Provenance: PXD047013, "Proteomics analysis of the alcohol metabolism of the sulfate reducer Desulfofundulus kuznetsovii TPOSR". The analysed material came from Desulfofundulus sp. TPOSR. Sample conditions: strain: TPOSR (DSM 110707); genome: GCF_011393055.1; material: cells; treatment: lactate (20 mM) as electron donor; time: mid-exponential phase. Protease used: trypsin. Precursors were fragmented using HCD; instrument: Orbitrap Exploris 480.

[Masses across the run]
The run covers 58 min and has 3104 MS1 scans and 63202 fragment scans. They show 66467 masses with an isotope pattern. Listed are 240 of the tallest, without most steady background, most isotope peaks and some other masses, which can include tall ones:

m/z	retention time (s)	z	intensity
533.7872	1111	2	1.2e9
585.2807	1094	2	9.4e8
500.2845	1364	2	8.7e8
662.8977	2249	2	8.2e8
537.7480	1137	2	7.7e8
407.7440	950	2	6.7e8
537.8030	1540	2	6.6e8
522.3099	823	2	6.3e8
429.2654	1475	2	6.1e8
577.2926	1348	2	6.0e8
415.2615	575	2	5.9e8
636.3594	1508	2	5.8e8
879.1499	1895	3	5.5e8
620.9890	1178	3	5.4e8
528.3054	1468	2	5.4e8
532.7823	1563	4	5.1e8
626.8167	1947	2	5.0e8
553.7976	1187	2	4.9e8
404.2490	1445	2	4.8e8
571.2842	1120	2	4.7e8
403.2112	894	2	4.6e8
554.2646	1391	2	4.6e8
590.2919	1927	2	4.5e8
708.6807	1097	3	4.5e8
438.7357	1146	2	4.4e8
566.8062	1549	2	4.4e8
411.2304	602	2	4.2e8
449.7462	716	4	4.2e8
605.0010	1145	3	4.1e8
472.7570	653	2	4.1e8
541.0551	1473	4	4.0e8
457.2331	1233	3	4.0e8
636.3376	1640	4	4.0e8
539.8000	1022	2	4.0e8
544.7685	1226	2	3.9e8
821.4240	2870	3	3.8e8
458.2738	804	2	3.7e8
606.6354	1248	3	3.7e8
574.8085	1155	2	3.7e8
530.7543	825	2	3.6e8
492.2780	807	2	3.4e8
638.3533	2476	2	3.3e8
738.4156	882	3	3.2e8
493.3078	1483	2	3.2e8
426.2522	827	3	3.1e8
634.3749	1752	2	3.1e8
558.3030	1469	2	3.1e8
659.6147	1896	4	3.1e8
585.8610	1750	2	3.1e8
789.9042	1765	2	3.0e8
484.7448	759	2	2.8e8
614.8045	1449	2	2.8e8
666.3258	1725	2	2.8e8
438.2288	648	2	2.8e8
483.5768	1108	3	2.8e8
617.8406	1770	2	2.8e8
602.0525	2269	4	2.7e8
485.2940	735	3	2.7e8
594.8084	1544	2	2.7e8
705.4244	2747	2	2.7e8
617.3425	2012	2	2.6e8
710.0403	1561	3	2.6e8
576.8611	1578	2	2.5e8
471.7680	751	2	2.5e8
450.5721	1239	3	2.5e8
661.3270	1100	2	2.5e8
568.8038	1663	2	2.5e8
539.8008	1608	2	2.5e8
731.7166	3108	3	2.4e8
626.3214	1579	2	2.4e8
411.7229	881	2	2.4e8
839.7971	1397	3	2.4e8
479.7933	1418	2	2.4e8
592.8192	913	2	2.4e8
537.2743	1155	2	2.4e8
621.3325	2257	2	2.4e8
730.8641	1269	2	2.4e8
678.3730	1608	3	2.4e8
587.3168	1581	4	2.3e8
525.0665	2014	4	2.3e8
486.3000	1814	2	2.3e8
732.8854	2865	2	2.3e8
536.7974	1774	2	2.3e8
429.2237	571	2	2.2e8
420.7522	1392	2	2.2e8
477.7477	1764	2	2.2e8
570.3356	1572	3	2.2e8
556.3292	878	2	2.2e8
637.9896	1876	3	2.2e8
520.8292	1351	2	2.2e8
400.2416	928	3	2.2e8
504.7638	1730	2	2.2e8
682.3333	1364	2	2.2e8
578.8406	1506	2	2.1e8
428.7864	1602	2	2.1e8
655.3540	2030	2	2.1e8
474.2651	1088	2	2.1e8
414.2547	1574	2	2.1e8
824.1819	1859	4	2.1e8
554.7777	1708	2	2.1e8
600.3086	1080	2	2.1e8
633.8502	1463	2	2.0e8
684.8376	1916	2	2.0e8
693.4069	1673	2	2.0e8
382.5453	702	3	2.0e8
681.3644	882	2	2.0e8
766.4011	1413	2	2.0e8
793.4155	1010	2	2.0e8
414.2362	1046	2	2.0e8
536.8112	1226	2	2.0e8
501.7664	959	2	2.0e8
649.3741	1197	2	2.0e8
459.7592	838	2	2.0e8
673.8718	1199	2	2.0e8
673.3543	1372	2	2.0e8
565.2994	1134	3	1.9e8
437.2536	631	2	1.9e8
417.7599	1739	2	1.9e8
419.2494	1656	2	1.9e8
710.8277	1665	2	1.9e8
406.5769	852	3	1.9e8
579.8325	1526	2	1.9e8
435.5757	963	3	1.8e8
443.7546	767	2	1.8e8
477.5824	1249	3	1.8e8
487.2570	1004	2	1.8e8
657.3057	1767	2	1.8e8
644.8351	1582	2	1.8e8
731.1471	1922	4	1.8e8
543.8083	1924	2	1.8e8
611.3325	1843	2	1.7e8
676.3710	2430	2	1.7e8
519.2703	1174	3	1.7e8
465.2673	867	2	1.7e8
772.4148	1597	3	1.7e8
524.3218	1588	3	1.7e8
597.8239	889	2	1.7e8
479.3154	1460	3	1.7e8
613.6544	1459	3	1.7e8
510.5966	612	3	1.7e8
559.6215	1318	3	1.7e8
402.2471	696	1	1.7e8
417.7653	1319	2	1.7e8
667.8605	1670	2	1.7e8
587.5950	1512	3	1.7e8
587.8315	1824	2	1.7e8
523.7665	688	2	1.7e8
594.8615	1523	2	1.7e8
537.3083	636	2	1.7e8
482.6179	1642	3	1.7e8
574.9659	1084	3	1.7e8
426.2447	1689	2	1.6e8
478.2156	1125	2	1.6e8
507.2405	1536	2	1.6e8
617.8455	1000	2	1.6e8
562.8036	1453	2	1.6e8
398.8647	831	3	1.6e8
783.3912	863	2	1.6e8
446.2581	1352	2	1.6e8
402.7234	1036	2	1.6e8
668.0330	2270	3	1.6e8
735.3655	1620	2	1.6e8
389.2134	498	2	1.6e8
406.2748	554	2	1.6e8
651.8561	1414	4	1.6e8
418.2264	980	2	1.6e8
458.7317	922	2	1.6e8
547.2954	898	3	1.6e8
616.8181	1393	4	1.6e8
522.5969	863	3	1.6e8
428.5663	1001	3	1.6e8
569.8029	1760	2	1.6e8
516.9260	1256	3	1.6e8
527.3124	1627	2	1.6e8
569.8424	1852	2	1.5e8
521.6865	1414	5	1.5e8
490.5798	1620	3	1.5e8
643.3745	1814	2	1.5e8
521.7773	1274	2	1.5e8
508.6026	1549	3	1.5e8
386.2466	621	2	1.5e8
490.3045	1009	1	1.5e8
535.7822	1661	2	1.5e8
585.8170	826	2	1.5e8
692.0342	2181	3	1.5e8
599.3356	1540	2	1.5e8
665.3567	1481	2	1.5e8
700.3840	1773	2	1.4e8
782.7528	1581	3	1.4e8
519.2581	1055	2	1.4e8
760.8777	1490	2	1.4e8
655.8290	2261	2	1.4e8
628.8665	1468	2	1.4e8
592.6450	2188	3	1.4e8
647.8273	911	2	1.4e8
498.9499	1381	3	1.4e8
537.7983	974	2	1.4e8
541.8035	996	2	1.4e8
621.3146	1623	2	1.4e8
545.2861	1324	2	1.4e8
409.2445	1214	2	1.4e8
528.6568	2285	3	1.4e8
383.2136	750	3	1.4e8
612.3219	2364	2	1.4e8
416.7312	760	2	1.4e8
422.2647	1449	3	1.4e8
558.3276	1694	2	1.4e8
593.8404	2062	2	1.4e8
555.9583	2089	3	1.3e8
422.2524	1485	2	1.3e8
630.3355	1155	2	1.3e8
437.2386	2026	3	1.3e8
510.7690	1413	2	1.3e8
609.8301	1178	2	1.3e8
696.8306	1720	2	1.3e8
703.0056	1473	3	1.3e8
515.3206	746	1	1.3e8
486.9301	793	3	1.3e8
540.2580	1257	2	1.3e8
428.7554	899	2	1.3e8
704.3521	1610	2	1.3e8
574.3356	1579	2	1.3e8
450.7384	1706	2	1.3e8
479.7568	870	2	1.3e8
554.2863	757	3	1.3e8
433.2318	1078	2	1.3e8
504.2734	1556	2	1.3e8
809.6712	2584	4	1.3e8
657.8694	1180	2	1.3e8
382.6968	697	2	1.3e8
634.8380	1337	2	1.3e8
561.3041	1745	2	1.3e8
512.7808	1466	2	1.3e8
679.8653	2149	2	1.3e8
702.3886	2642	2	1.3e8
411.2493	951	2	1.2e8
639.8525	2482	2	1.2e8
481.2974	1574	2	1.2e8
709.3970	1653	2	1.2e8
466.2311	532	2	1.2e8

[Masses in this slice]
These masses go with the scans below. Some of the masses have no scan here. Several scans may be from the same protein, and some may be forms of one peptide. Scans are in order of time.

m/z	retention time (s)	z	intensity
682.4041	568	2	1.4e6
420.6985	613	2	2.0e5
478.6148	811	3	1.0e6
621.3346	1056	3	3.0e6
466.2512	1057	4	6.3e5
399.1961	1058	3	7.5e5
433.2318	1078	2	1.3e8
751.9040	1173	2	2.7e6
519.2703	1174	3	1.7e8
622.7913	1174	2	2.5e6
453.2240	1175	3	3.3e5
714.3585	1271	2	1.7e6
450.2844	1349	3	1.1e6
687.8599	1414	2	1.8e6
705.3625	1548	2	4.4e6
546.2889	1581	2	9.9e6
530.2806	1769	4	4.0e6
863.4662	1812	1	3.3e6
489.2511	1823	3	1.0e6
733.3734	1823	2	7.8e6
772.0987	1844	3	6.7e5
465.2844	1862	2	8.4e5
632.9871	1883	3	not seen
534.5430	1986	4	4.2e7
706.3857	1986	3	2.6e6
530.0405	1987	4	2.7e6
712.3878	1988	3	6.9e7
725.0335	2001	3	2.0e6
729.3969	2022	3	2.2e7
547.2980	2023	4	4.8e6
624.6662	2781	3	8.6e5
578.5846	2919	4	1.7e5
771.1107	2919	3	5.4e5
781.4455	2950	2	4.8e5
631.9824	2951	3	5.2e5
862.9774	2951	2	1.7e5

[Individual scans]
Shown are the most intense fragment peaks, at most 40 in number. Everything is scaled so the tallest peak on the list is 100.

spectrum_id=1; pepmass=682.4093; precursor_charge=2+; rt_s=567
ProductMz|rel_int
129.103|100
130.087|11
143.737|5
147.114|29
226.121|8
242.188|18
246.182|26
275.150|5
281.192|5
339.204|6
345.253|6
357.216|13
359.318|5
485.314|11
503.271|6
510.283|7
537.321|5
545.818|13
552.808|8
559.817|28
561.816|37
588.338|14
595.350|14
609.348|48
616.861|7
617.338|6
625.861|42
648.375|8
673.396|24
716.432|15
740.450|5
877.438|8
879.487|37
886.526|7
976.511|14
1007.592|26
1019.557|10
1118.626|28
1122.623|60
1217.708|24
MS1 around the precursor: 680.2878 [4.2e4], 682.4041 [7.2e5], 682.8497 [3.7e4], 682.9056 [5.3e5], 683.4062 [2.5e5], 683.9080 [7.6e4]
What it could be:
#1 LKDKYKNEVVK | 0.90
From: Large ribosomal subunit protein uL5 (rplE, A0A1M6G908, Desulfofundulus thermosubterraneus)
Assignments: 147.114 (y1), 246.182 (y2), 345.253 (y3), 588.338 (y5), 716.432 (y6), 879.487 (y7), 1007.592 (y8), 1122.623 (y9), 561.816 (y9++), 625.861 (y10++), 242.188 (b2), 357.216 (b3), 485.314 (b4), 648.375 (b5), 1019.557 (b8), 510.283 (b8++), 1118.626 (b9), 559.817 (b9++), 1217.708 (b10), 609.348 (b10++), 129.103 (y1-H2O), 130.087 (y1-NH3), 552.808 (y9-H2O++), 616.861 (y10-H2O++), 339.204 (b3-H2O), 673.396 (parent-H2O++)

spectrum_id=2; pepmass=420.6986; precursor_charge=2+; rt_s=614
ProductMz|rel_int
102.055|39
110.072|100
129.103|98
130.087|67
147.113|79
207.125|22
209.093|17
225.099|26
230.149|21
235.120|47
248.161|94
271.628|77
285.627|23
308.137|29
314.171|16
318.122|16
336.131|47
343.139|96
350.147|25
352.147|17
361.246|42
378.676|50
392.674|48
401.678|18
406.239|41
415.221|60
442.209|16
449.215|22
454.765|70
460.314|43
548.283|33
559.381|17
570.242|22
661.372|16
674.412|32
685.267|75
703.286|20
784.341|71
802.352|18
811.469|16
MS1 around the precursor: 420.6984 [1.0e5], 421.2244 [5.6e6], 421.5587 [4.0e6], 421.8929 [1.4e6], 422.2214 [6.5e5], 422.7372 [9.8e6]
What it could be: no confident match
Seems to contain ions of: ESHPHDVVITK (3+), giving 147.113 (y1), 248.161 (y2), 361.246 (y3), 460.314 (y4), 559.381 (y5), 674.412 (y6), 802.352 (b7), 811.469 (y7)

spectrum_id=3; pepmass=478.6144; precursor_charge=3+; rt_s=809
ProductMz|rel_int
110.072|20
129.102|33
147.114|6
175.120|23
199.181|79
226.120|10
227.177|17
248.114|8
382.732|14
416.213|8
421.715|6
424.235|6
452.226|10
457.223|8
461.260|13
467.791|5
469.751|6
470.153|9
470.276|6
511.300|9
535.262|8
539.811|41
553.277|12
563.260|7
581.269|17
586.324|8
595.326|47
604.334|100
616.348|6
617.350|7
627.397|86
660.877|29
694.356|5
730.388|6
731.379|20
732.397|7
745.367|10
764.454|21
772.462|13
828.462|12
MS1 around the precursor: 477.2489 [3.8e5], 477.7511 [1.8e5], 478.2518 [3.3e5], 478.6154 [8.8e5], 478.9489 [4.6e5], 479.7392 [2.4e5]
What it could be:
#1 IIEGSGLHPQVKR | 0.99
From: Pyridinium-3,5-bisthiocarboxylic acid mononucleotide nickel insertion protein (larC, A0A6N7IRT5, Desulfofundulus thermobenzoicus)
Assignments: 175.120 (y1), 627.397 (y5), 764.454 (y6), 382.732 (y6++), 467.791 (y8++), 511.300 (y9++), 539.811 (y10++), 604.334 (y11++), 660.877 (y12++), 227.177 (b2), 595.326 (y11-H2O++), 199.181 (a2), 226.120 (internal-PQ), 110.072 (immonium H)

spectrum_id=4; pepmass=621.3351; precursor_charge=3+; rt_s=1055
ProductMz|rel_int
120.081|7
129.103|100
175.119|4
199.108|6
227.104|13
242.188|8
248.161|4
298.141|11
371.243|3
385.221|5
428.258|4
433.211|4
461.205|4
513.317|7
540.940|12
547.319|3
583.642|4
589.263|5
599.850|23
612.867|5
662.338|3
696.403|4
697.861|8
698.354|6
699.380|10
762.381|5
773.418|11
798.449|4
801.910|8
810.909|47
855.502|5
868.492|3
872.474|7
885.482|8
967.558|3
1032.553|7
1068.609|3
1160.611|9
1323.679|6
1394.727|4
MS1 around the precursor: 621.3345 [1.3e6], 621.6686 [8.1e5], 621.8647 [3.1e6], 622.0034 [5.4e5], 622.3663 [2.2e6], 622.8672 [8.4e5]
What it could be:
#1 IKPEAYGAFSVADKHTK | 0.99
From: DUF458 domain-containing protein (SAMN02745219_03241, A0A1M6LTY2, Desulfofundulus thermosubterraneus)
Assignments: 248.161 (y2), 385.221 (y3), 513.317 (y4), 699.380 (y6), 798.449 (y7), 885.482 (y8), 1032.553 (y9), 1160.611 (y11), 1323.679 (y12), 662.338 (y12++), 697.861 (y13++), 762.381 (y14++), 810.909 (y15++), 540.940 (y15+++), 583.642 (y16+++), 242.188 (b2), 129.103 (y1-H2O), 801.910 (y15-H2O++), 298.141 (internal-PEA), 461.205 (internal-PEAY), 589.263 (internal-PEAYGA), 120.081 (immonium F)
Looks chimeric with: TLRVPEATVTR (2+), giving 175.119 (y1), 371.243 (b3), 547.319 (y5), 696.403 (b6), 773.418 (y7), 868.492 (b8), 967.558 (b9), 1068.609 (b10)

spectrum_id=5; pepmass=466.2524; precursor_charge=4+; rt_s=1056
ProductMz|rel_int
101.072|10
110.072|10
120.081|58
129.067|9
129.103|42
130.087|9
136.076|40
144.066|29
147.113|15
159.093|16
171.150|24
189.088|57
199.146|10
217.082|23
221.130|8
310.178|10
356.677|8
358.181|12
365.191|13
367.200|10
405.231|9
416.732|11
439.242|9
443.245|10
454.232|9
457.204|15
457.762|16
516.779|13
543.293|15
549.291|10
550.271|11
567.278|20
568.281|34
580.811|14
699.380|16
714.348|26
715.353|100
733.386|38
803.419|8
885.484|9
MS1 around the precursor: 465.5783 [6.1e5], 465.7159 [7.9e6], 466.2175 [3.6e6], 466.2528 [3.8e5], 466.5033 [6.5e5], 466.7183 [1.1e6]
What it could be:
#1 IKPEAYGAFSVADKHTK | 0.90
From: DUF458 domain-containing protein (SAMN02745219_03241, A0A1M6LTY2, Desulfofundulus thermosubterraneus)
Assignments: 147.113 (y1), 699.380 (y6), 885.484 (y8), 443.245 (y8++), 516.779 (y9++), 580.811 (y11++), 129.103 (y1-H2O), 130.087 (y1-NH3), 543.293 (y10-H2O++), 110.072 (immonium H), 120.081 (immonium F), 136.076 (immonium Y)

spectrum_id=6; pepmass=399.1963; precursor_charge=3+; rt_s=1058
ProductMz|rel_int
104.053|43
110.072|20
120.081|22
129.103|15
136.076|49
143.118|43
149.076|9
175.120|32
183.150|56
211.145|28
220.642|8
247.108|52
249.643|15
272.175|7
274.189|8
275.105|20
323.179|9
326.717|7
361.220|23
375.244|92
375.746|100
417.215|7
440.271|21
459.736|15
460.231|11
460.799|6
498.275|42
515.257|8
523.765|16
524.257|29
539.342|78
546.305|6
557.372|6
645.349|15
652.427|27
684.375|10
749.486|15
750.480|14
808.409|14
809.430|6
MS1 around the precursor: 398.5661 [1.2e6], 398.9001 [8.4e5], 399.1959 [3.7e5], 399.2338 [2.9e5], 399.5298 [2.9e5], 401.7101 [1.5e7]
What it could be:
#1 MQQYFHSVR | 0.99
From: Iron only hydrogenase large subunit, C-terminal domain (SAMN02745219_01256, A0A1M6EN10, Desulfofundulus thermosubterraneus)
Assignments: 175.120 (y1), 274.189 (y2), 361.220 (y3), 498.275 (y4), 249.643 (y4++), 645.349 (y5), 323.179 (y5++), 808.409 (y6), 459.736 (y7-H2O++), 460.231 (y7-NH3++), 523.765 (y8-H2O++), 524.257 (y8-NH3++), 104.053 (immonium M), 110.072 (immonium H), 120.081 (immonium F), 136.076 (immonium Y)

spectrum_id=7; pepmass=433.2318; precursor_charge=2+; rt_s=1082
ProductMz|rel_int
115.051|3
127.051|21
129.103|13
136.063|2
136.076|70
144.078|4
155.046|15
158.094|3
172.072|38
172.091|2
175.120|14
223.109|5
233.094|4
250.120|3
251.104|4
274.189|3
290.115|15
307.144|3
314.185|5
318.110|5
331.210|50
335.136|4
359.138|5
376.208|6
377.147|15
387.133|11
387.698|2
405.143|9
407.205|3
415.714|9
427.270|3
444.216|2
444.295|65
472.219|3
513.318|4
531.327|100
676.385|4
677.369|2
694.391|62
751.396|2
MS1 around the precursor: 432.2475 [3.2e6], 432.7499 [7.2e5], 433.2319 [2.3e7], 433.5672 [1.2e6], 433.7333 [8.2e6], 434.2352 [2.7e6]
What it could be:
#1 GNYSLGVR | 0.99
From: Large ribosomal subunit protein uL5 (rplE, A0A1M6G908, Desulfofundulus thermosubterraneus)
Assignments: 175.120 (y1), 274.189 (y2), 331.210 (y3), 444.295 (y4), 531.327 (y5), 694.391 (y6), 172.072 (b2), 335.136 (b3), 158.094 (y1-NH3), 314.185 (y3-NH3), 427.270 (y4-NH3), 513.318 (y5-H2O), 676.385 (y6-H2O), 677.369 (y6-NH3), 155.046 (b2-NH3), 318.110 (b3-NH3), 405.143 (b4-NH3), 144.078 (a2), 307.144 (a3), 223.109 (internal-YS-CO), 233.094 (internal-YS-H2O), 251.104 (internal-YS), 136.076 (immonium Y)

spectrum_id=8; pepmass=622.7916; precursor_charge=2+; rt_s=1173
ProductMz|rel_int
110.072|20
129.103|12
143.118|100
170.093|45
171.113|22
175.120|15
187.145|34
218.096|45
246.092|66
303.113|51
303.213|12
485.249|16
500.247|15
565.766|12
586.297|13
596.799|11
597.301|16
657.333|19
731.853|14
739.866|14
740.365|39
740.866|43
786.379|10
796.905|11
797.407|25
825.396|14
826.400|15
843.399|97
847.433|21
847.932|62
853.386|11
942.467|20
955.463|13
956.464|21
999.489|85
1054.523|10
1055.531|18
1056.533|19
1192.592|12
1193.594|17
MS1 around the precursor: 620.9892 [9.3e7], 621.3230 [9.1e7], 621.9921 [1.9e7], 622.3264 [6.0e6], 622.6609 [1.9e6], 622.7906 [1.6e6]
What it could be:
#1 NMGVGEATHNSK | 0.99
From: Large ribosomal subunit protein uL5 (rplE, A0A1M6G908, Desulfofundulus thermosubterraneus)
Assignments: 485.249 (y4), 586.297 (y5), 657.333 (y6), 786.379 (y7), 843.399 (y8), 942.467 (y9), 999.489 (y10), 500.247 (y10++), 565.766 (y11++), 246.092 (b2), 303.113 (b3), 129.103 (y1-H2O), 218.096 (a2), 110.072 (immonium H)

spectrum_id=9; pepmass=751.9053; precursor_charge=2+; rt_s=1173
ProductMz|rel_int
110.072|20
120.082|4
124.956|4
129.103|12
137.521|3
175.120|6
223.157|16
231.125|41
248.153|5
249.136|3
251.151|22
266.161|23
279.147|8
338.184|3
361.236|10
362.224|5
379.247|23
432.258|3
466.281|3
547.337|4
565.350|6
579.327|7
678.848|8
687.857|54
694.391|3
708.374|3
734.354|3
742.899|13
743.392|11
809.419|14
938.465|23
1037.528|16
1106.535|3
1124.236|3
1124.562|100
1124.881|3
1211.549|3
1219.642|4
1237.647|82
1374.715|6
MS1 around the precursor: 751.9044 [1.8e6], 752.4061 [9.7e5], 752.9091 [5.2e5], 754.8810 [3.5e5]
What it could be:
#1 KHISVETEFGTVR | 0.99
From: Pyridinium-3,5-bisthiocarboxylic acid mononucleotide nickel insertion protein (larC, A0A6N7IRT5, Desulfofundulus thermobenzoicus)
Assignments: 175.120 (y1), 432.258 (y4), 579.327 (y5), 708.374 (y6), 809.419 (y7), 938.465 (y8), 1037.528 (y9), 1124.562 (y10), 1237.647 (y11), 1374.715 (y12), 687.857 (y12++), 266.161 (b2), 379.247 (b3), 466.281 (b4), 565.350 (b5), 694.391 (b6), 1219.642 (y11-H2O), 678.848 (y12-H2O++), 248.153 (b2-H2O), 249.136 (b2-NH3), 361.236 (b3-H2O), 362.224 (b3-NH3), 547.337 (b5-H2O), 742.899 (parent-H2O++), 743.392 (parent-NH3++), 223.157 (internal-HI-CO), 251.151 (internal-HI), 338.184 (internal-HIS), 110.072 (immonium H), 120.082 (immonium F)

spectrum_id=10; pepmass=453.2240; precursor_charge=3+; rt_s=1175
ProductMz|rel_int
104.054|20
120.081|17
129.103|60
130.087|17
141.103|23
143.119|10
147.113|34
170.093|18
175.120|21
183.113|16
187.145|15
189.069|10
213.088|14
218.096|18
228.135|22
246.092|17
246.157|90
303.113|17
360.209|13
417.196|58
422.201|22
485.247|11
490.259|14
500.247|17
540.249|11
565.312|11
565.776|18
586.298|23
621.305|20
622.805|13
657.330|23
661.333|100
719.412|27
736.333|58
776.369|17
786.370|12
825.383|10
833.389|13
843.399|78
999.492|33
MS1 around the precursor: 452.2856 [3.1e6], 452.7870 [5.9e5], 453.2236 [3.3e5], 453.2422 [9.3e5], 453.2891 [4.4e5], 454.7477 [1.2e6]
Relative to scan 8, the neutral mass is about 113.08 Da heavier. Shared peaks include that scan's y4, y5, y6, y7, y8, y10, y10++ and y11++.
What it could be:
#1 INMGVGEATHNSK | 0.99
From: Large ribosomal subunit protein uL5 (rplE, A0A1M6G908, Desulfofundulus thermosubterraneus)
Assignments: 147.113 (y1), 485.247 (y4), 586.298 (y5), 657.330 (y6), 786.370 (y7), 843.399 (y8), 422.201 (y8++), 999.492 (y10), 500.247 (y10++), 565.776 (y11++), 228.135 (b2), 129.103 (y1-H2O), 130.087 (y1-NH3), 825.383 (y8-H2O), 303.113 (internal-NMG), 104.054 (immonium M)

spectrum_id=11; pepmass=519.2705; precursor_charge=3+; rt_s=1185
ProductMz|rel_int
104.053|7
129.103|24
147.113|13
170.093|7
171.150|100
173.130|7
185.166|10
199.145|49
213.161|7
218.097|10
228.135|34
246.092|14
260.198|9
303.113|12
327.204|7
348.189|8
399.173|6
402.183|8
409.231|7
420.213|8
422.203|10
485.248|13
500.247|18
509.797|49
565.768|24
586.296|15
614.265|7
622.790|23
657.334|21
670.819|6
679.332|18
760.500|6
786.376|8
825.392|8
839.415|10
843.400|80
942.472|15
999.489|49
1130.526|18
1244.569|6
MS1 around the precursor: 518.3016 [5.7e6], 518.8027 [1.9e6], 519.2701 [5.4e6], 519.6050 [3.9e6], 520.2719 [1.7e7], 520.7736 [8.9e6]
Compared with scan 10, this peptide measures about 198.14 Da heavier. Shared peaks include scan 10's y5, y6, y7, y8, y8++, y10, y10++ and y11++.
What it could be:
#1 VVINMGVGEATHNSK | 0.99
From: Large ribosomal subunit protein uL5 (rplE, A0A1M6G908, Desulfofundulus thermosubterraneus)
Assignments: 147.113 (y1), 348.189 (y3), 485.248 (y4), 586.296 (y5), 657.334 (y6), 786.376 (y7), 843.400 (y8), 422.203 (y8++), 942.472 (y9), 999.489 (y10), 500.247 (y10++), 1130.526 (y11), 565.768 (y11++), 1244.569 (y12), 622.790 (y12++), 679.332 (y13++), 199.145 (b2), 129.103 (y1-H2O), 825.392 (y8-H2O), 670.819 (y13-NH3++), 171.150 (a2), 185.166 (internal-VI-CO), 213.161 (internal-VI), 218.097 (internal-NM-CO), 228.135 (internal-IN), 246.092 (internal-NM), 303.113 (internal-NMG), 327.204 (internal-VIN), 402.183 (internal-NMGV), 104.053 (immonium M)

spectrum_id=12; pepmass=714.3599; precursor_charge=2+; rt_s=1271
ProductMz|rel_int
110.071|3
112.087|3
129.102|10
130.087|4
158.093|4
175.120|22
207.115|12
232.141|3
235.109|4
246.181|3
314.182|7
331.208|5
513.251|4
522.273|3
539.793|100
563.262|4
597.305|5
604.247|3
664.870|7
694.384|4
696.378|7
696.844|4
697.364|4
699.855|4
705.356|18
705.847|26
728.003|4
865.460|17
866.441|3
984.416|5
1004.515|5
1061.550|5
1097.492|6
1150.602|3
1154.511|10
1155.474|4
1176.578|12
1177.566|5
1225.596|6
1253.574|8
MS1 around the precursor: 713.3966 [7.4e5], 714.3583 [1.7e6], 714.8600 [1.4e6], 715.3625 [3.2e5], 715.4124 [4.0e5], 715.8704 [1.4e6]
Against scan 7, the neutral mass is about 562.26 Da heavier. The peaks in common include scan 7's y1, y3 and y6.
What it could be:
#1 SFDGRGNYSLGVR | 0.99
From: Large ribosomal subunit protein uL5 (rplE, A0A1M6G908, Desulfofundulus thermosubterraneus)
Assignments: 175.120 (y1), 331.208 (y3), 694.384 (y6), 865.460 (y8), 539.793 (y10++), 597.305 (y11++), 235.109 (b2), 563.262 (b5), 984.416 (b9), 1097.492 (b10), 1154.511 (b11), 1253.574 (b12), 158.093 (y1-NH3), 314.182 (y3-NH3), 1004.515 (y9-NH3), 1061.550 (y10-NH3), 1176.578 (y11-NH3), 207.115 (a2), 1225.596 (a12), 705.356 (parent-H2O++), 705.847 (parent-NH3++), 112.087 (immonium R-NH3)

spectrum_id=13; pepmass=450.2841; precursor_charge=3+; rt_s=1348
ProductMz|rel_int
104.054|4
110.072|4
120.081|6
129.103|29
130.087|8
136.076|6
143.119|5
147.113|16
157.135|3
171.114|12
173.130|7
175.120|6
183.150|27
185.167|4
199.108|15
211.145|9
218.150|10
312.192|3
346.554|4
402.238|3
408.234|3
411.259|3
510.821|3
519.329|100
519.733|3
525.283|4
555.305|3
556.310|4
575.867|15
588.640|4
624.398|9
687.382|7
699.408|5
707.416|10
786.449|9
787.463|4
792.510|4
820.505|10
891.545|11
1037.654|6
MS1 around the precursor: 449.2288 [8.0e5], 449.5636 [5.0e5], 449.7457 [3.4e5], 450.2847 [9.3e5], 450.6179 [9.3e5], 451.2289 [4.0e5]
What it could be:
#1 TPIPARPALTLAK | 0.90
From: Iron only hydrogenase large subunit, C-terminal domain (SAMN02745219_01256, A0A1M6EN10, Desulfofundulus thermosubterraneus)
Assignments: 147.113 (y1), 218.150 (y2), 1037.654 (y10), 519.329 (y10++), 346.554 (y10+++), 575.867 (y11++), 624.398 (y12++), 199.108 (b2), 312.192 (b3), 129.103 (y1-H2O), 130.087 (y1-NH3), 510.821 (y10-NH3++), 171.114 (a2), 183.150 (internal-PI-CO), 211.145 (internal-PI)

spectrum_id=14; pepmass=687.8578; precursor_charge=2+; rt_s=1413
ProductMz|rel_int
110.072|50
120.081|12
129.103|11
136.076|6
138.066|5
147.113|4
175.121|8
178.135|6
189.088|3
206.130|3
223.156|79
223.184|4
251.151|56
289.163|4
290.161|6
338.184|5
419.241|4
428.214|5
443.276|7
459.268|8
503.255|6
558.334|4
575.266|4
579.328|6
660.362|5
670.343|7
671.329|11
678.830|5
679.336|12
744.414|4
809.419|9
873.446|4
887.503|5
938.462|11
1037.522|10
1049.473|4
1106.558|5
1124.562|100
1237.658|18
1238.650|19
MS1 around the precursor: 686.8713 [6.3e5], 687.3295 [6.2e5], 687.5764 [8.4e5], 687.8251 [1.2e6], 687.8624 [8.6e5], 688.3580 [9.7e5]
Compared with scan 9, this peptide measures about 128.10 Da lighter. The peaks in common include scan 9's y1, y5, y7, y8, y9, y10 and y11. Moved by the same mass: that scan's b3 to 251.151 (b2 here), b4 to 338.184 (b3 here).
What it could be:
#1 HISVETEFGTVR | 0.99
From: Pyridinium-3,5-bisthiocarboxylic acid mononucleotide nickel insertion protein (larC, A0A6N7IRT5, Desulfofundulus thermobenzoicus)
Assignments: 175.121 (y1), 579.328 (y5), 809.419 (y7), 938.462 (y8), 1037.522 (y9), 1124.562 (y10), 1237.658 (y11), 251.151 (b2), 338.184 (b3), 1106.558 (y10-H2O), 419.241 (b4-H2O), 223.156 (a2), 110.072 (immonium H), 120.081 (immonium F)

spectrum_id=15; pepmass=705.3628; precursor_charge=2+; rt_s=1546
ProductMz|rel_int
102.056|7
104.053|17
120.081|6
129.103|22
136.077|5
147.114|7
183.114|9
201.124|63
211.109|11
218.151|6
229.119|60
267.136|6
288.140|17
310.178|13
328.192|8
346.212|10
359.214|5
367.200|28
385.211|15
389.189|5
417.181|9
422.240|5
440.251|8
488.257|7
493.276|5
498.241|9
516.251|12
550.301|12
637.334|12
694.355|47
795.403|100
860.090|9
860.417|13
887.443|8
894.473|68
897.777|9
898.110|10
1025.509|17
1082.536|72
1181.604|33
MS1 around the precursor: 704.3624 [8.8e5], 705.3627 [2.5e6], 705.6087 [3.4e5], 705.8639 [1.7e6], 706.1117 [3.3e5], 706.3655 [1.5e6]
What it could be:
#1 EVVGMVTGSGFQAK | 0.99
From: DUF458 domain-containing protein (SAMN02745219_03241, A0A1M6LTY2, Desulfofundulus thermosubterraneus)
Assignments: 147.114 (y1), 218.151 (y2), 346.212 (y3), 493.276 (y4), 550.301 (y5), 637.334 (y6), 694.355 (y7), 795.403 (y8), 894.473 (y9), 1025.509 (y10), 1082.536 (y11), 1181.604 (y12), 229.119 (b2), 328.192 (b3), 385.211 (b4), 516.251 (b5), 860.417 (b9), 129.103 (y1-H2O), 211.109 (b2-H2O), 310.178 (b3-H2O), 367.200 (b4-H2O), 498.241 (b5-H2O), 102.056 (a1), 201.124 (a2), 488.257 (a5), 288.140 (internal-VGM), 389.189 (internal-GMVT), 104.053 (immonium M), 120.081 (immonium F)

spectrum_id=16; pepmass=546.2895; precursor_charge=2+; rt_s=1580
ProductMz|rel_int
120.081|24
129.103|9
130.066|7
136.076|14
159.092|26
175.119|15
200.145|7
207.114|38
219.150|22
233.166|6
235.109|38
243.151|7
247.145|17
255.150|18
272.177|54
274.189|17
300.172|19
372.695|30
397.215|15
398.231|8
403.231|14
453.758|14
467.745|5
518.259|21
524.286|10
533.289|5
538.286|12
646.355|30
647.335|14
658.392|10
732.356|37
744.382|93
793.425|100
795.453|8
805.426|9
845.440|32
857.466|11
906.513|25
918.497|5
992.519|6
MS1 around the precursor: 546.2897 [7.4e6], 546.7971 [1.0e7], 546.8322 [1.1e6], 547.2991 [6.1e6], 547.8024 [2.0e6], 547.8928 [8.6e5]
What it could be:
#1 VFIGEEIER | 0.90
From: Pyridinium-3,5-bisthiocarboxylic acid mononucleotide nickel insertion protein (larC, A0A6N7IRT5, Desulfofundulus thermobenzoicus)
Assignments: 175.119 (y1), 732.356 (y6), 845.440 (y7), 992.519 (y8), 247.145 (b2), 219.150 (a2), 120.081 (immonium F)

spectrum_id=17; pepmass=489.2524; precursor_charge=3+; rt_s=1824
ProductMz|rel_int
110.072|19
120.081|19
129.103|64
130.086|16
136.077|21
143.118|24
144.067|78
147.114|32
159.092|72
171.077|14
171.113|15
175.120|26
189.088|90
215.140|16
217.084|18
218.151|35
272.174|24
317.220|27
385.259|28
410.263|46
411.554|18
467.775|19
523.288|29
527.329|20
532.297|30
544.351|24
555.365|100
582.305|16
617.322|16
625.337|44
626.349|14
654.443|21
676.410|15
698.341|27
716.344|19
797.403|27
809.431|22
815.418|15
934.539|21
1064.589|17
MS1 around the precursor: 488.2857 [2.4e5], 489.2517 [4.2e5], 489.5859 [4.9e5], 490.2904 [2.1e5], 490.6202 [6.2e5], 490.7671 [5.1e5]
What it could be:
#1 DTWEDFKQVVAK | 0.99
From: Type-4 uracil-DNA glycosylase (GFC01_14770, A0A6N7IVF1, Desulfofundulus thermobenzoicus)
Assignments: 147.114 (y1), 218.151 (y2), 317.220 (y3), 544.351 (y5), 410.263 (y7++), 934.539 (y8), 467.775 (y8++), 532.297 (y9++), 625.337 (y10++), 217.084 (b2), 129.103 (y1-H2O), 130.086 (y1-NH3), 523.288 (y9-H2O++), 189.088 (a2), 143.118 (internal-VA-CO), 171.113 (internal-VA), 120.081 (immonium F), 159.092 (immonium W)

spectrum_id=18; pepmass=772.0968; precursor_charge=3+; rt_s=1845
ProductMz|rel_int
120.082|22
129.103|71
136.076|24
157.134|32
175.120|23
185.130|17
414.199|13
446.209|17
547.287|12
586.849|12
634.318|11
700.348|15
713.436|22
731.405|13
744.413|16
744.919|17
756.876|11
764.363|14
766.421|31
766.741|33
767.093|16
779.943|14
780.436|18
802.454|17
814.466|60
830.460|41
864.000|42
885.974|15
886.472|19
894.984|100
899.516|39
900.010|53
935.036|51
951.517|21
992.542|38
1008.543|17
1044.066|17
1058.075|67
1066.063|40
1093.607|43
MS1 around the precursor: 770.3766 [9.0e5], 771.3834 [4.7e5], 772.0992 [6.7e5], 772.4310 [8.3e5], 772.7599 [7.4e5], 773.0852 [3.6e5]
What it could be:
#1 KAMDAAVSDLATITGQRPVITR | 0.90
From: Large ribosomal subunit protein uL5 (rplE, A0A1M6G908, Desulfofundulus thermosubterraneus)
Assignments: 175.120 (y1), 713.436 (y13++), 814.466 (y15++), 864.000 (y16++), 899.516 (y17++), 935.036 (y18++), 992.542 (y19++), 1058.075 (y20++), 446.209 (b4), 766.421 (parent-NH3+++), 900.010 (y17++ isotope)

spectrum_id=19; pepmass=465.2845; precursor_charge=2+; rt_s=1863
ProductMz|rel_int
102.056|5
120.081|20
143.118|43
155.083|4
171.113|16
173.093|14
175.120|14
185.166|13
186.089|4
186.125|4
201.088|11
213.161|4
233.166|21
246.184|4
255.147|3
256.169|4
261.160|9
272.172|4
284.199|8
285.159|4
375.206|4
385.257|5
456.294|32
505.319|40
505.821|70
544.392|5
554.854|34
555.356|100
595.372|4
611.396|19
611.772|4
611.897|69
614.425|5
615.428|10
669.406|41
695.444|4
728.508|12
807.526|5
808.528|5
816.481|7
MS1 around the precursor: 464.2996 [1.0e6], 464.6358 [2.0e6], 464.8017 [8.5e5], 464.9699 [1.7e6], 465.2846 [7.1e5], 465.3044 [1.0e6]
What it could be:
#1 LFNVALPR | 0.99
From: Large ribosomal subunit protein uL5 (rplE, A0A1M6G908, Desulfofundulus thermosubterraneus)
Assignments: 175.120 (y1), 272.172 (y2), 385.257 (y3), 456.294 (y4), 555.356 (y5), 669.406 (y6), 816.481 (y7), 261.160 (b2), 375.206 (b3), 255.147 (y2-NH3), 233.166 (a2), 284.199 (internal-VAL), 285.159 (internal-NVA), 120.081 (immonium F)

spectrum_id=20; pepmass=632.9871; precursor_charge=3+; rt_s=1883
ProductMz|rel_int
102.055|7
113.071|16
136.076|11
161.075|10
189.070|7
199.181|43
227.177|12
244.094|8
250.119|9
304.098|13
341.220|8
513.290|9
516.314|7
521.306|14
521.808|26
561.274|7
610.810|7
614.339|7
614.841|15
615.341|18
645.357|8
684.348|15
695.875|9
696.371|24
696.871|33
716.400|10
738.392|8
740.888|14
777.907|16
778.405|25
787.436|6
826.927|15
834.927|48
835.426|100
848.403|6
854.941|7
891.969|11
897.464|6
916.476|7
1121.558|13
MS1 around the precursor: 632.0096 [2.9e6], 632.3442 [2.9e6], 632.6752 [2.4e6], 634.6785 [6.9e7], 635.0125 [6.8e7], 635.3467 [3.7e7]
What it could be:
#1 GMDIIFVTTAKTDEEAR | 0.90
From: Large ribosomal subunit protein uL5 (rplE, A0A1M6G908, Desulfofundulus thermosubterraneus)
Assignments: 848.403 (y7), 1121.558 (y10), 561.274 (y10++), 610.810 (y11++), 684.348 (y12++), 740.888 (y13++), 854.941 (y15++), 189.070 (b2), 304.098 (b3), 161.075 (a2), 102.055 (immonium E)

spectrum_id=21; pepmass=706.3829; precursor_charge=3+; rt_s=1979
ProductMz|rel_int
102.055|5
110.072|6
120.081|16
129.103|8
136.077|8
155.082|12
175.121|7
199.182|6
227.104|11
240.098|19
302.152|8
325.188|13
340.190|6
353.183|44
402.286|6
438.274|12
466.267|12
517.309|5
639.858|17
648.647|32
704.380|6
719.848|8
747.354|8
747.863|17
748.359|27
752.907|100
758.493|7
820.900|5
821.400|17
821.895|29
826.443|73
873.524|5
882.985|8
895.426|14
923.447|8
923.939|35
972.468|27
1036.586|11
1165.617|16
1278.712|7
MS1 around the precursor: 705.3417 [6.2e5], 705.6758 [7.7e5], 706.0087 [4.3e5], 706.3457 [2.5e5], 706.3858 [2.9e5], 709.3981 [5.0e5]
What it could be:
#1 (-18.01)-EQLIFPEIEYDKIDKVR | 0.75
From: Large ribosomal subunit protein uL5 (rplE, A0A1M6G908, Desulfofundulus thermosubterraneus), if the peptide is right
Assignments: 175.121 (y1), 402.286 (y3), 517.309 (y4), 758.493 (y6), 873.524 (y7), 1036.586 (y8), 1165.617 (y9), 1278.712 (y10), 639.858 (y10++), 704.380 (y11++), 752.907 (y12++), 826.443 (y13++), 882.985 (y14++), 240.098 (b2), 353.183 (b3), 466.267 (b4), 325.188 (a3), 438.274 (a4), 227.104 (internal-PE), 340.190 (internal-PEI), 102.055 (immonium E), 120.081 (immonium F), 136.077 (immonium Y)

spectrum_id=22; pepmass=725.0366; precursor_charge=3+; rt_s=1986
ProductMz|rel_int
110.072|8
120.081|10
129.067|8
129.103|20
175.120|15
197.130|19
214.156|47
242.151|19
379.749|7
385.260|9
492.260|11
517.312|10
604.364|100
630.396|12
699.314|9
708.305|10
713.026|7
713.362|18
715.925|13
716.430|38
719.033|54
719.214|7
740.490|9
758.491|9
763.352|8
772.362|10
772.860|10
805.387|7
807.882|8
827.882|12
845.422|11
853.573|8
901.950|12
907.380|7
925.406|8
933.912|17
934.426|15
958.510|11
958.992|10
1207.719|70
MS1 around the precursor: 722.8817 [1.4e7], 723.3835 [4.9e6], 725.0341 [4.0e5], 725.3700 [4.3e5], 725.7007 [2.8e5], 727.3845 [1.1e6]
What it could be:
#1 EQLIFPEIEYDKIDKVR and a calcium ion in place of two protons (+37.947 Da), position not fixed by the fragments | 0.40
From: Large ribosomal subunit protein uL5 (rplE, A0A1M6G908, Desulfofundulus thermosubterraneus), if the peptide is right
Assignments: 175.120 (y1), 517.312 (y4), 630.396 (y5), 758.491 (y6), 379.749 (y6++), 845.422 (y13++), 901.950 (y14++), 958.510 (y15++), 772.362 (b12++), 385.260 (y3-NH3), 740.490 (y6-H2O), 763.352 (b12-H2O++), 719.033 (parent-H2O+++), 120.081 (immonium F), 772.860 (b12++ isotope)

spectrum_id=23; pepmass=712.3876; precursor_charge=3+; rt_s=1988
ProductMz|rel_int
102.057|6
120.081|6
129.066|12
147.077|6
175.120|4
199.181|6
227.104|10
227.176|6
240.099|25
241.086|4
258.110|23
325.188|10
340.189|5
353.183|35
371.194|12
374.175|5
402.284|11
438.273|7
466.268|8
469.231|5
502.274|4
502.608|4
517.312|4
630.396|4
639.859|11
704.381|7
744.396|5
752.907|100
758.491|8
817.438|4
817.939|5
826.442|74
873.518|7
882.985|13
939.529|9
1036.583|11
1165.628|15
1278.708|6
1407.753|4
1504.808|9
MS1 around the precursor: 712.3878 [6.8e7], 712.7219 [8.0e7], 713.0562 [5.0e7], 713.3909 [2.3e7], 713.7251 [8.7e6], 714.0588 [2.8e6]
What it could be:
#1 EQLIFPEIEYDKIDKVR | 0.99
From: Large ribosomal subunit protein uL5 (rplE, A0A1M6G908, Desulfofundulus thermosubterraneus)
Assignments: 175.120 (y1), 402.284 (y3), 517.312 (y4), 630.396 (y5), 758.491 (y6), 873.518 (y7), 1036.583 (y8), 1165.628 (y9), 1278.708 (y10), 639.859 (y10++), 1407.753 (y11), 704.381 (y11++), 1504.808 (y12), 752.907 (y12++), 826.442 (y13++), 882.985 (y14++), 939.529 (y15++), 258.110 (b2), 371.194 (b3), 744.396 (y12-NH3++), 817.438 (y13-H2O++), 240.099 (b2-H2O), 241.086 (b2-NH3), 353.183 (b3-H2O), 466.268 (b4-H2O), 102.057 (a1), 199.181 (internal-LI-CO), 227.104 (internal-PE), 227.176 (internal-LI), 340.189 (internal-PEI), 374.175 (internal-FPE), 469.231 (internal-PEIE), 120.081 (immonium F), 817.939 (y13-H2O++ isotope)

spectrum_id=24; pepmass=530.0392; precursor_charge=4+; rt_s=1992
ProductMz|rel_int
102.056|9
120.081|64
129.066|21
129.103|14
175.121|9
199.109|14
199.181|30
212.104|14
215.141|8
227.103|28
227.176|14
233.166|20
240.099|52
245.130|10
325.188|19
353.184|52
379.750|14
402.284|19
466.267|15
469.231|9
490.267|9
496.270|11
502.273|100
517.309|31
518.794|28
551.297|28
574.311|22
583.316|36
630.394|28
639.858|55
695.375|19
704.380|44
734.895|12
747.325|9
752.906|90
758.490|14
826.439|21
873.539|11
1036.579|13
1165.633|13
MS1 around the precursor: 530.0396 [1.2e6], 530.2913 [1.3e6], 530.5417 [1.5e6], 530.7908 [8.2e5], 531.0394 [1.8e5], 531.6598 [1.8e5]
Against scan 23, the neutral mass is about 18.01 Da lighter. Shared peaks include that scan's y5, y6, y8, y9, y10++, y11++, y12++ and y13++. Shifted by that mass: that scan's b2 to 240.099, b3 to 353.184.
What it could be:
#1 (-18.01)-EQLIFPEIEYDKIDKVR | 0.75
From: Large ribosomal subunit protein uL5 (rplE, A0A1M6G908, Desulfofundulus thermosubterraneus), if the peptide is right
Assignments: 175.121 (y1), 402.284 (y3), 517.309 (y4), 630.394 (y5), 758.490 (y6), 379.750 (y6++), 1036.579 (y8), 518.794 (y8++), 1165.633 (y9), 583.316 (y9++), 639.858 (y10++), 704.380 (y11++), 752.906 (y12++), 502.273 (y12+++), 826.439 (y13++), 551.297 (y13+++), 240.099 (b2), 353.184 (b3), 466.267 (b4), 574.311 (y9-H2O++), 695.375 (y11-H2O++), 212.104 (a2), 325.188 (a3), 199.109 (internal-PE-CO), 199.181 (internal-LI-CO), 227.103 (internal-PE), 227.176 (internal-LI), 245.130 (internal-FP), 469.231 (internal-PEIE), 747.325 (internal-PEIEYD), 102.056 (immonium E), 120.081 (immonium F)

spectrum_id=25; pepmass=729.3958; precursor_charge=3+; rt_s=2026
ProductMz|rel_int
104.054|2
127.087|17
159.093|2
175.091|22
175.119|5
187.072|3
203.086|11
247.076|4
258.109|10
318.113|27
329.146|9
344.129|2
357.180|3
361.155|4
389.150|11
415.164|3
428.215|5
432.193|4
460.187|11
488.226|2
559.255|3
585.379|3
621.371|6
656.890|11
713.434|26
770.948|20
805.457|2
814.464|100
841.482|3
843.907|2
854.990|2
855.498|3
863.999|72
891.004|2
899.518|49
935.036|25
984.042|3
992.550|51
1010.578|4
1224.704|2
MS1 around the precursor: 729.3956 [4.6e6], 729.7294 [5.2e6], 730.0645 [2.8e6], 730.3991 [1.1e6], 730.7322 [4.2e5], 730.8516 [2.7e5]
Compared with scan 18, this peptide measures about 128.10 Da lighter. Recurring here: that scan's y1, y13++, y15++, y16++, y17++, y18++ and y19++. Moved by the same mass: that scan's b4 to 318.113 (b3 here).
What it could be:
#1 AMDAAVSDLATITGQRPVITR | 0.99
From: Large ribosomal subunit protein uL5 (rplE, A0A1M6G908, Desulfofundulus thermosubterraneus)
Assignments: 175.119 (y1), 585.379 (y5), 621.371 (y11++), 656.890 (y12++), 713.434 (y13++), 770.948 (y14++), 814.464 (y15++), 863.999 (y16++), 899.518 (y17++), 935.036 (y18++), 992.550 (y19++), 203.086 (b2), 318.113 (b3), 389.150 (b4), 460.187 (b5), 559.255 (b6), 1010.578 (y9-NH3), 1224.704 (y11-NH3), 805.457 (y15-H2O++), 854.990 (y16-H2O++), 891.004 (y17-NH3++), 984.042 (y19-NH3++), 175.091 (a2), 361.155 (a4), 432.193 (a5), 187.072 (internal-DA), 247.076 (internal-MD), 258.109 (internal-DAA), 357.180 (internal-DAAV), 104.054 (immonium M), 855.498 (y16-H2O++ isotope)

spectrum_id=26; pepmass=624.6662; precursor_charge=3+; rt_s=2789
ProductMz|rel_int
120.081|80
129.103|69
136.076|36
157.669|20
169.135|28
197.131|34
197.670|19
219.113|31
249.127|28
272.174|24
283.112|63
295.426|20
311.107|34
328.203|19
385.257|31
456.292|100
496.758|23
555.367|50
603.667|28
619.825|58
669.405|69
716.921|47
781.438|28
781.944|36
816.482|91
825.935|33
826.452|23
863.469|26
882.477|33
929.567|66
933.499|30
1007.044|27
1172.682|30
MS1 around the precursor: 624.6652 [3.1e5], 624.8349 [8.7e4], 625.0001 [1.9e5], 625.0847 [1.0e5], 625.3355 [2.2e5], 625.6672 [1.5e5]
Against scan 19, the neutral mass is about 942.42 Da heavier. Shared peaks include that scan's y2, y3, y4, y5, y6 and y7.
What it could be:
#1 M(+15.99)YEFIDKLFNVALPR | 0.99
From: Large ribosomal subunit protein uL5 (rplE, A0A1M6G908, Desulfofundulus thermosubterraneus)
Assignments: 272.174 (y2), 385.257 (y3), 456.292 (y4), 555.367 (y5), 669.405 (y6), 816.482 (y7), 929.567 (y8), 1172.682 (y10), 716.921 (y12++), 781.438 (y13++), 311.107 (b2), 283.112 (a2), 120.081 (immonium F), 136.076 (immonium Y), 781.944 (y13++ isotope)

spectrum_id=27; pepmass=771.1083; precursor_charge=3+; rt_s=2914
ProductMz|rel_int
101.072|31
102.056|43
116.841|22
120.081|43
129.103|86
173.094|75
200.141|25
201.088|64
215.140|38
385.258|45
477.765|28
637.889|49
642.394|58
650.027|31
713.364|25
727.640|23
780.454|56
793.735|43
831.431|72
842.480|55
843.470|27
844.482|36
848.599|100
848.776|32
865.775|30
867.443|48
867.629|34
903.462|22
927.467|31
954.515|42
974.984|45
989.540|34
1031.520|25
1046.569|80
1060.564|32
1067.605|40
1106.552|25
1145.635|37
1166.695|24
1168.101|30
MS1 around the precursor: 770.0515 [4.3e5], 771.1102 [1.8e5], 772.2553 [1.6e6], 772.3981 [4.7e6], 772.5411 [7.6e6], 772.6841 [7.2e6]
What it could be:
#1 LLQNKEVELVVGFAEGSLPLR | 0.90
From: 4Fe-4S dicluster domain-containing protein (SAMN02745219_00971, A0A1M6DM77, Desulfofundulus thermosubterraneus)
Assignments: 385.258 (y3), 642.394 (y6), 842.480 (y8), 989.540 (y9), 1046.569 (y10), 1145.635 (y11), 954.515 (b8), 477.765 (b8++), 1067.605 (b9), 1166.695 (b10), 101.072 (immonium Q), 102.056 (immonium E), 120.081 (immonium F)

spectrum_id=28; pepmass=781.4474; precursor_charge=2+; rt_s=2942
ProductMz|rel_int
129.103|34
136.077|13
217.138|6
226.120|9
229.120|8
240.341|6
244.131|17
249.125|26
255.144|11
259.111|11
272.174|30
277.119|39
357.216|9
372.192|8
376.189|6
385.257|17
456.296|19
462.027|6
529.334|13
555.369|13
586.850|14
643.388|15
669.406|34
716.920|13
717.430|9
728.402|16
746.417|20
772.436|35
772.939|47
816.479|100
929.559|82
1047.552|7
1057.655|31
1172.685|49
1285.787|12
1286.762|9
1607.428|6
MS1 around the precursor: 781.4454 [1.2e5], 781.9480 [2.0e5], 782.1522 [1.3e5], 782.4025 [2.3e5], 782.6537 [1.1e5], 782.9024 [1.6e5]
Against scan 19, this peptide measures about 632.33 Da heavier. The peaks in common include scan 19's y2, y3, y4, y5, y6 and y7.
What it could be:
#1 EFIDKLFNVALPR | 0.99
From: Large ribosomal subunit protein uL5 (rplE, A0A1M6G908, Desulfofundulus thermosubterraneus)
Assignments: 272.174 (y2), 385.257 (y3), 456.296 (y4), 555.369 (y5), 669.406 (y6), 816.479 (y7), 929.559 (y8), 1057.655 (y9), 529.334 (y9++), 1172.685 (y10), 586.850 (y10++), 1285.787 (y11), 643.388 (y11++), 716.920 (y12++), 277.119 (b2), 746.417 (b6), 255.144 (y2-NH3), 259.111 (b2-H2O), 372.192 (b3-H2O), 728.402 (b6-H2O), 249.125 (a2), 772.436 (parent-H2O++), 772.939 (parent-NH3++), 229.120 (internal-ID), 244.131 (internal-DK), 357.216 (internal-IDK), 376.189 (internal-FID)

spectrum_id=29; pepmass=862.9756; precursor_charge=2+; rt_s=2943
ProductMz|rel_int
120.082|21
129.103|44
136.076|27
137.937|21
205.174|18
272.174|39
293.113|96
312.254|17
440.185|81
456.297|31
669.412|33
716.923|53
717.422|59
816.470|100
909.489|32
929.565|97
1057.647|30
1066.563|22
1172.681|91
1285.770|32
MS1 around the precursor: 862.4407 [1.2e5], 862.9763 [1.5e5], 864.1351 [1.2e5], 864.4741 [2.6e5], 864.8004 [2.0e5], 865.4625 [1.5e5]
Compared with scan 28, this peptide measures about 163.06 Da heavier. The two peak together, so the shorter may have broken off the longer in the ion source. Recurring here: scan 28's y4, y6, y7, y8, y9, y10, y11 and y12++. Moved by the same mass: that scan's b2 to 440.185 (b3 here), b6 to 909.489 (b7 here).
What it could be:
#1 YEFIDKLFNVALPR | 0.99
From: Large ribosomal subunit protein uL5 (rplE, A0A1M6G908, Desulfofundulus thermosubterraneus)
Assignments: 272.174 (y2), 456.297 (y4), 669.412 (y6), 816.470 (y7), 929.565 (y8), 1057.647 (y9), 1172.681 (y10), 1285.770 (y11), 716.923 (y12++), 293.113 (b2), 440.185 (b3), 909.489 (b7), 120.082 (immonium F), 136.076 (immonium Y), 717.422 (y12++ isotope)

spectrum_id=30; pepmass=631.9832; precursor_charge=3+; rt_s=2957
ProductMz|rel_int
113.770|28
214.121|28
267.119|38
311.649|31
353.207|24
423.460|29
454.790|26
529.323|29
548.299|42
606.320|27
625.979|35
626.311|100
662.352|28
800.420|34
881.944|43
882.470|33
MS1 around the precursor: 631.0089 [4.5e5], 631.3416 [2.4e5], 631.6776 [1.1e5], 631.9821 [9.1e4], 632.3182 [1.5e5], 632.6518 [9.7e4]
What it could be:
#1 MYEFIDKLFNVALPR plus a calcium ion in place of two protons (+37.947 Da), site not determined | 0.40
From: Large ribosomal subunit protein uL5 (rplE, A0A1M6G908, Desulfofundulus thermosubterraneus), if the peptide is right
Assignments: 529.323 (y9++), 662.352 (y11++), 800.420 (y13++), 881.944 (y14++), 267.119 (a2), 625.979 (parent-H2O+++), 626.311 (parent-NH3+++)

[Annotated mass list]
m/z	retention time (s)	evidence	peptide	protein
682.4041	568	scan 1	LKDKYKNEVVK	rplE
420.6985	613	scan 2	no label	-
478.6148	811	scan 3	IIEGSGLHPQVKR	larC
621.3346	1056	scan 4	IKPEAYGAFSVADKHTK	DUF458 domain-containing protein (A0A1M6LTY2)
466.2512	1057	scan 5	IKPEAYGAFSVADKHTK	DUF458 domain-containing protein (A0A1M6LTY2)
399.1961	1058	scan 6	MQQYFHSVR	Iron only hydrogenase large subunit, C-terminal domain (A0A1M6EN10)
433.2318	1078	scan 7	GNYSLGVR	rplE
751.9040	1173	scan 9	KHISVETEFGTVR	larC
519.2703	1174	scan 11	VVINMGVGEATHNSK	rplE
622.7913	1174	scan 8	NMGVGEATHNSK	rplE
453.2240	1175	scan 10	INMGVGEATHNSK	rplE
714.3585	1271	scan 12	SFDGRGNYSLGVR	rplE
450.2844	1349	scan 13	TPIPARPALTLAK	Iron only hydrogenase large subunit, C-terminal domain (A0A1M6EN10)
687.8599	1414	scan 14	HISVETEFGTVR	larC
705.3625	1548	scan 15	EVVGMVTGSGFQAK	DUF458 domain-containing protein (A0A1M6LTY2)
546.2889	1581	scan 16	VFIGEEIER	larC
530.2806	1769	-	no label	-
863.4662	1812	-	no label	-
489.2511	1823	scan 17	DTWEDFKQVVAK	Type-4 uracil-DNA glycosylase (A0A6N7IVF1)
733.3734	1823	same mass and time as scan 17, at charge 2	DTWEDFKQVVAK	Type-4 uracil-DNA glycosylase (A0A6N7IVF1)
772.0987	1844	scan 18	KAMDAAVSDLATITGQRPVITR	rplE
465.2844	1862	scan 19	LFNVALPR	rplE
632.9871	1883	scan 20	GMDIIFVTTAKTDEEAR	rplE
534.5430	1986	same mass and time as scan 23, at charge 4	EQLIFPEIEYDKIDKVR	rplE
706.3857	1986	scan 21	(-18.01)-EQLIFPEIEYDKIDKVR (uncertain)	rplE, if the peptide is right
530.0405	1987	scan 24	(-18.01)-EQLIFPEIEYDKIDKVR (uncertain)	rplE, if the peptide is right
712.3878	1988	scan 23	EQLIFPEIEYDKIDKVR	rplE
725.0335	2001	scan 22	EQLIFPEIEYDKIDKVR + a calcium ion in place of two protons (+37.947 Da) (site open) (only a guess)	rplE, if the peptide is right
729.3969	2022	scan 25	AMDAAVSDLATITGQRPVITR	rplE
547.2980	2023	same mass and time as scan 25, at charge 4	AMDAAVSDLATITGQRPVITR	rplE
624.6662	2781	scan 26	M(+15.99)YEFIDKLFNVALPR	rplE
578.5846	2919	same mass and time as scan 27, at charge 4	LLQNKEVELVVGFAEGSLPLR	4Fe-4S dicluster domain-containing protein (A0A1M6DM77)
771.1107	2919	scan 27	LLQNKEVELVVGFAEGSLPLR	4Fe-4S dicluster domain-containing protein (A0A1M6DM77)
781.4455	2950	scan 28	EFIDKLFNVALPR	rplE
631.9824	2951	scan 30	MYEFIDKLFNVALPR + a calcium ion in place of two protons (+37.947 Da) (site open) (only a guess)	rplE, if the peptide is right
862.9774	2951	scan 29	YEFIDKLFNVALPR	rplE

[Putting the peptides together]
- Scans 1, 7, 8, 10, 11, 12, 18, 19, 20, 23, 25, 26, 28 and 29: 14 peptides of Large ribosomal subunit protein uL5 (rplE, A0A1M6G908, Desulfofundulus thermosubterraneus). These scans cover residues 4-14, 34-69, 96-110 and 121-167 of its 180 residues. Scans 21, 22, 24 and 30 may belong here too.
- Scans 3, 9, 14 and 16: 4 peptides of Pyridinium-3,5-bisthiocarboxylic acid mononucleotide nickel insertion protein (larC, A0A6N7IRT5, Desulfofundulus thermobenzoicus). These scans cover residues 80-92, 233-241 and 333-345 of its 400 residues.
- Scans 4, 5 and 15: 2 peptides of DUF458 domain-containing protein (SAMN02745219_03241, A0A1M6LTY2, Desulfofundulus thermosubterraneus). These scans cover residues 126-156 of its 156 residues.
- Scans 6 and 13: 2 peptides of Iron only hydrogenase large subunit, C-terminal domain (SAMN02745219_01256, A0A1M6EN10, Desulfofundulus thermosubterraneus). These scans cover residues 1-9 and 343-355 of its 445 residues.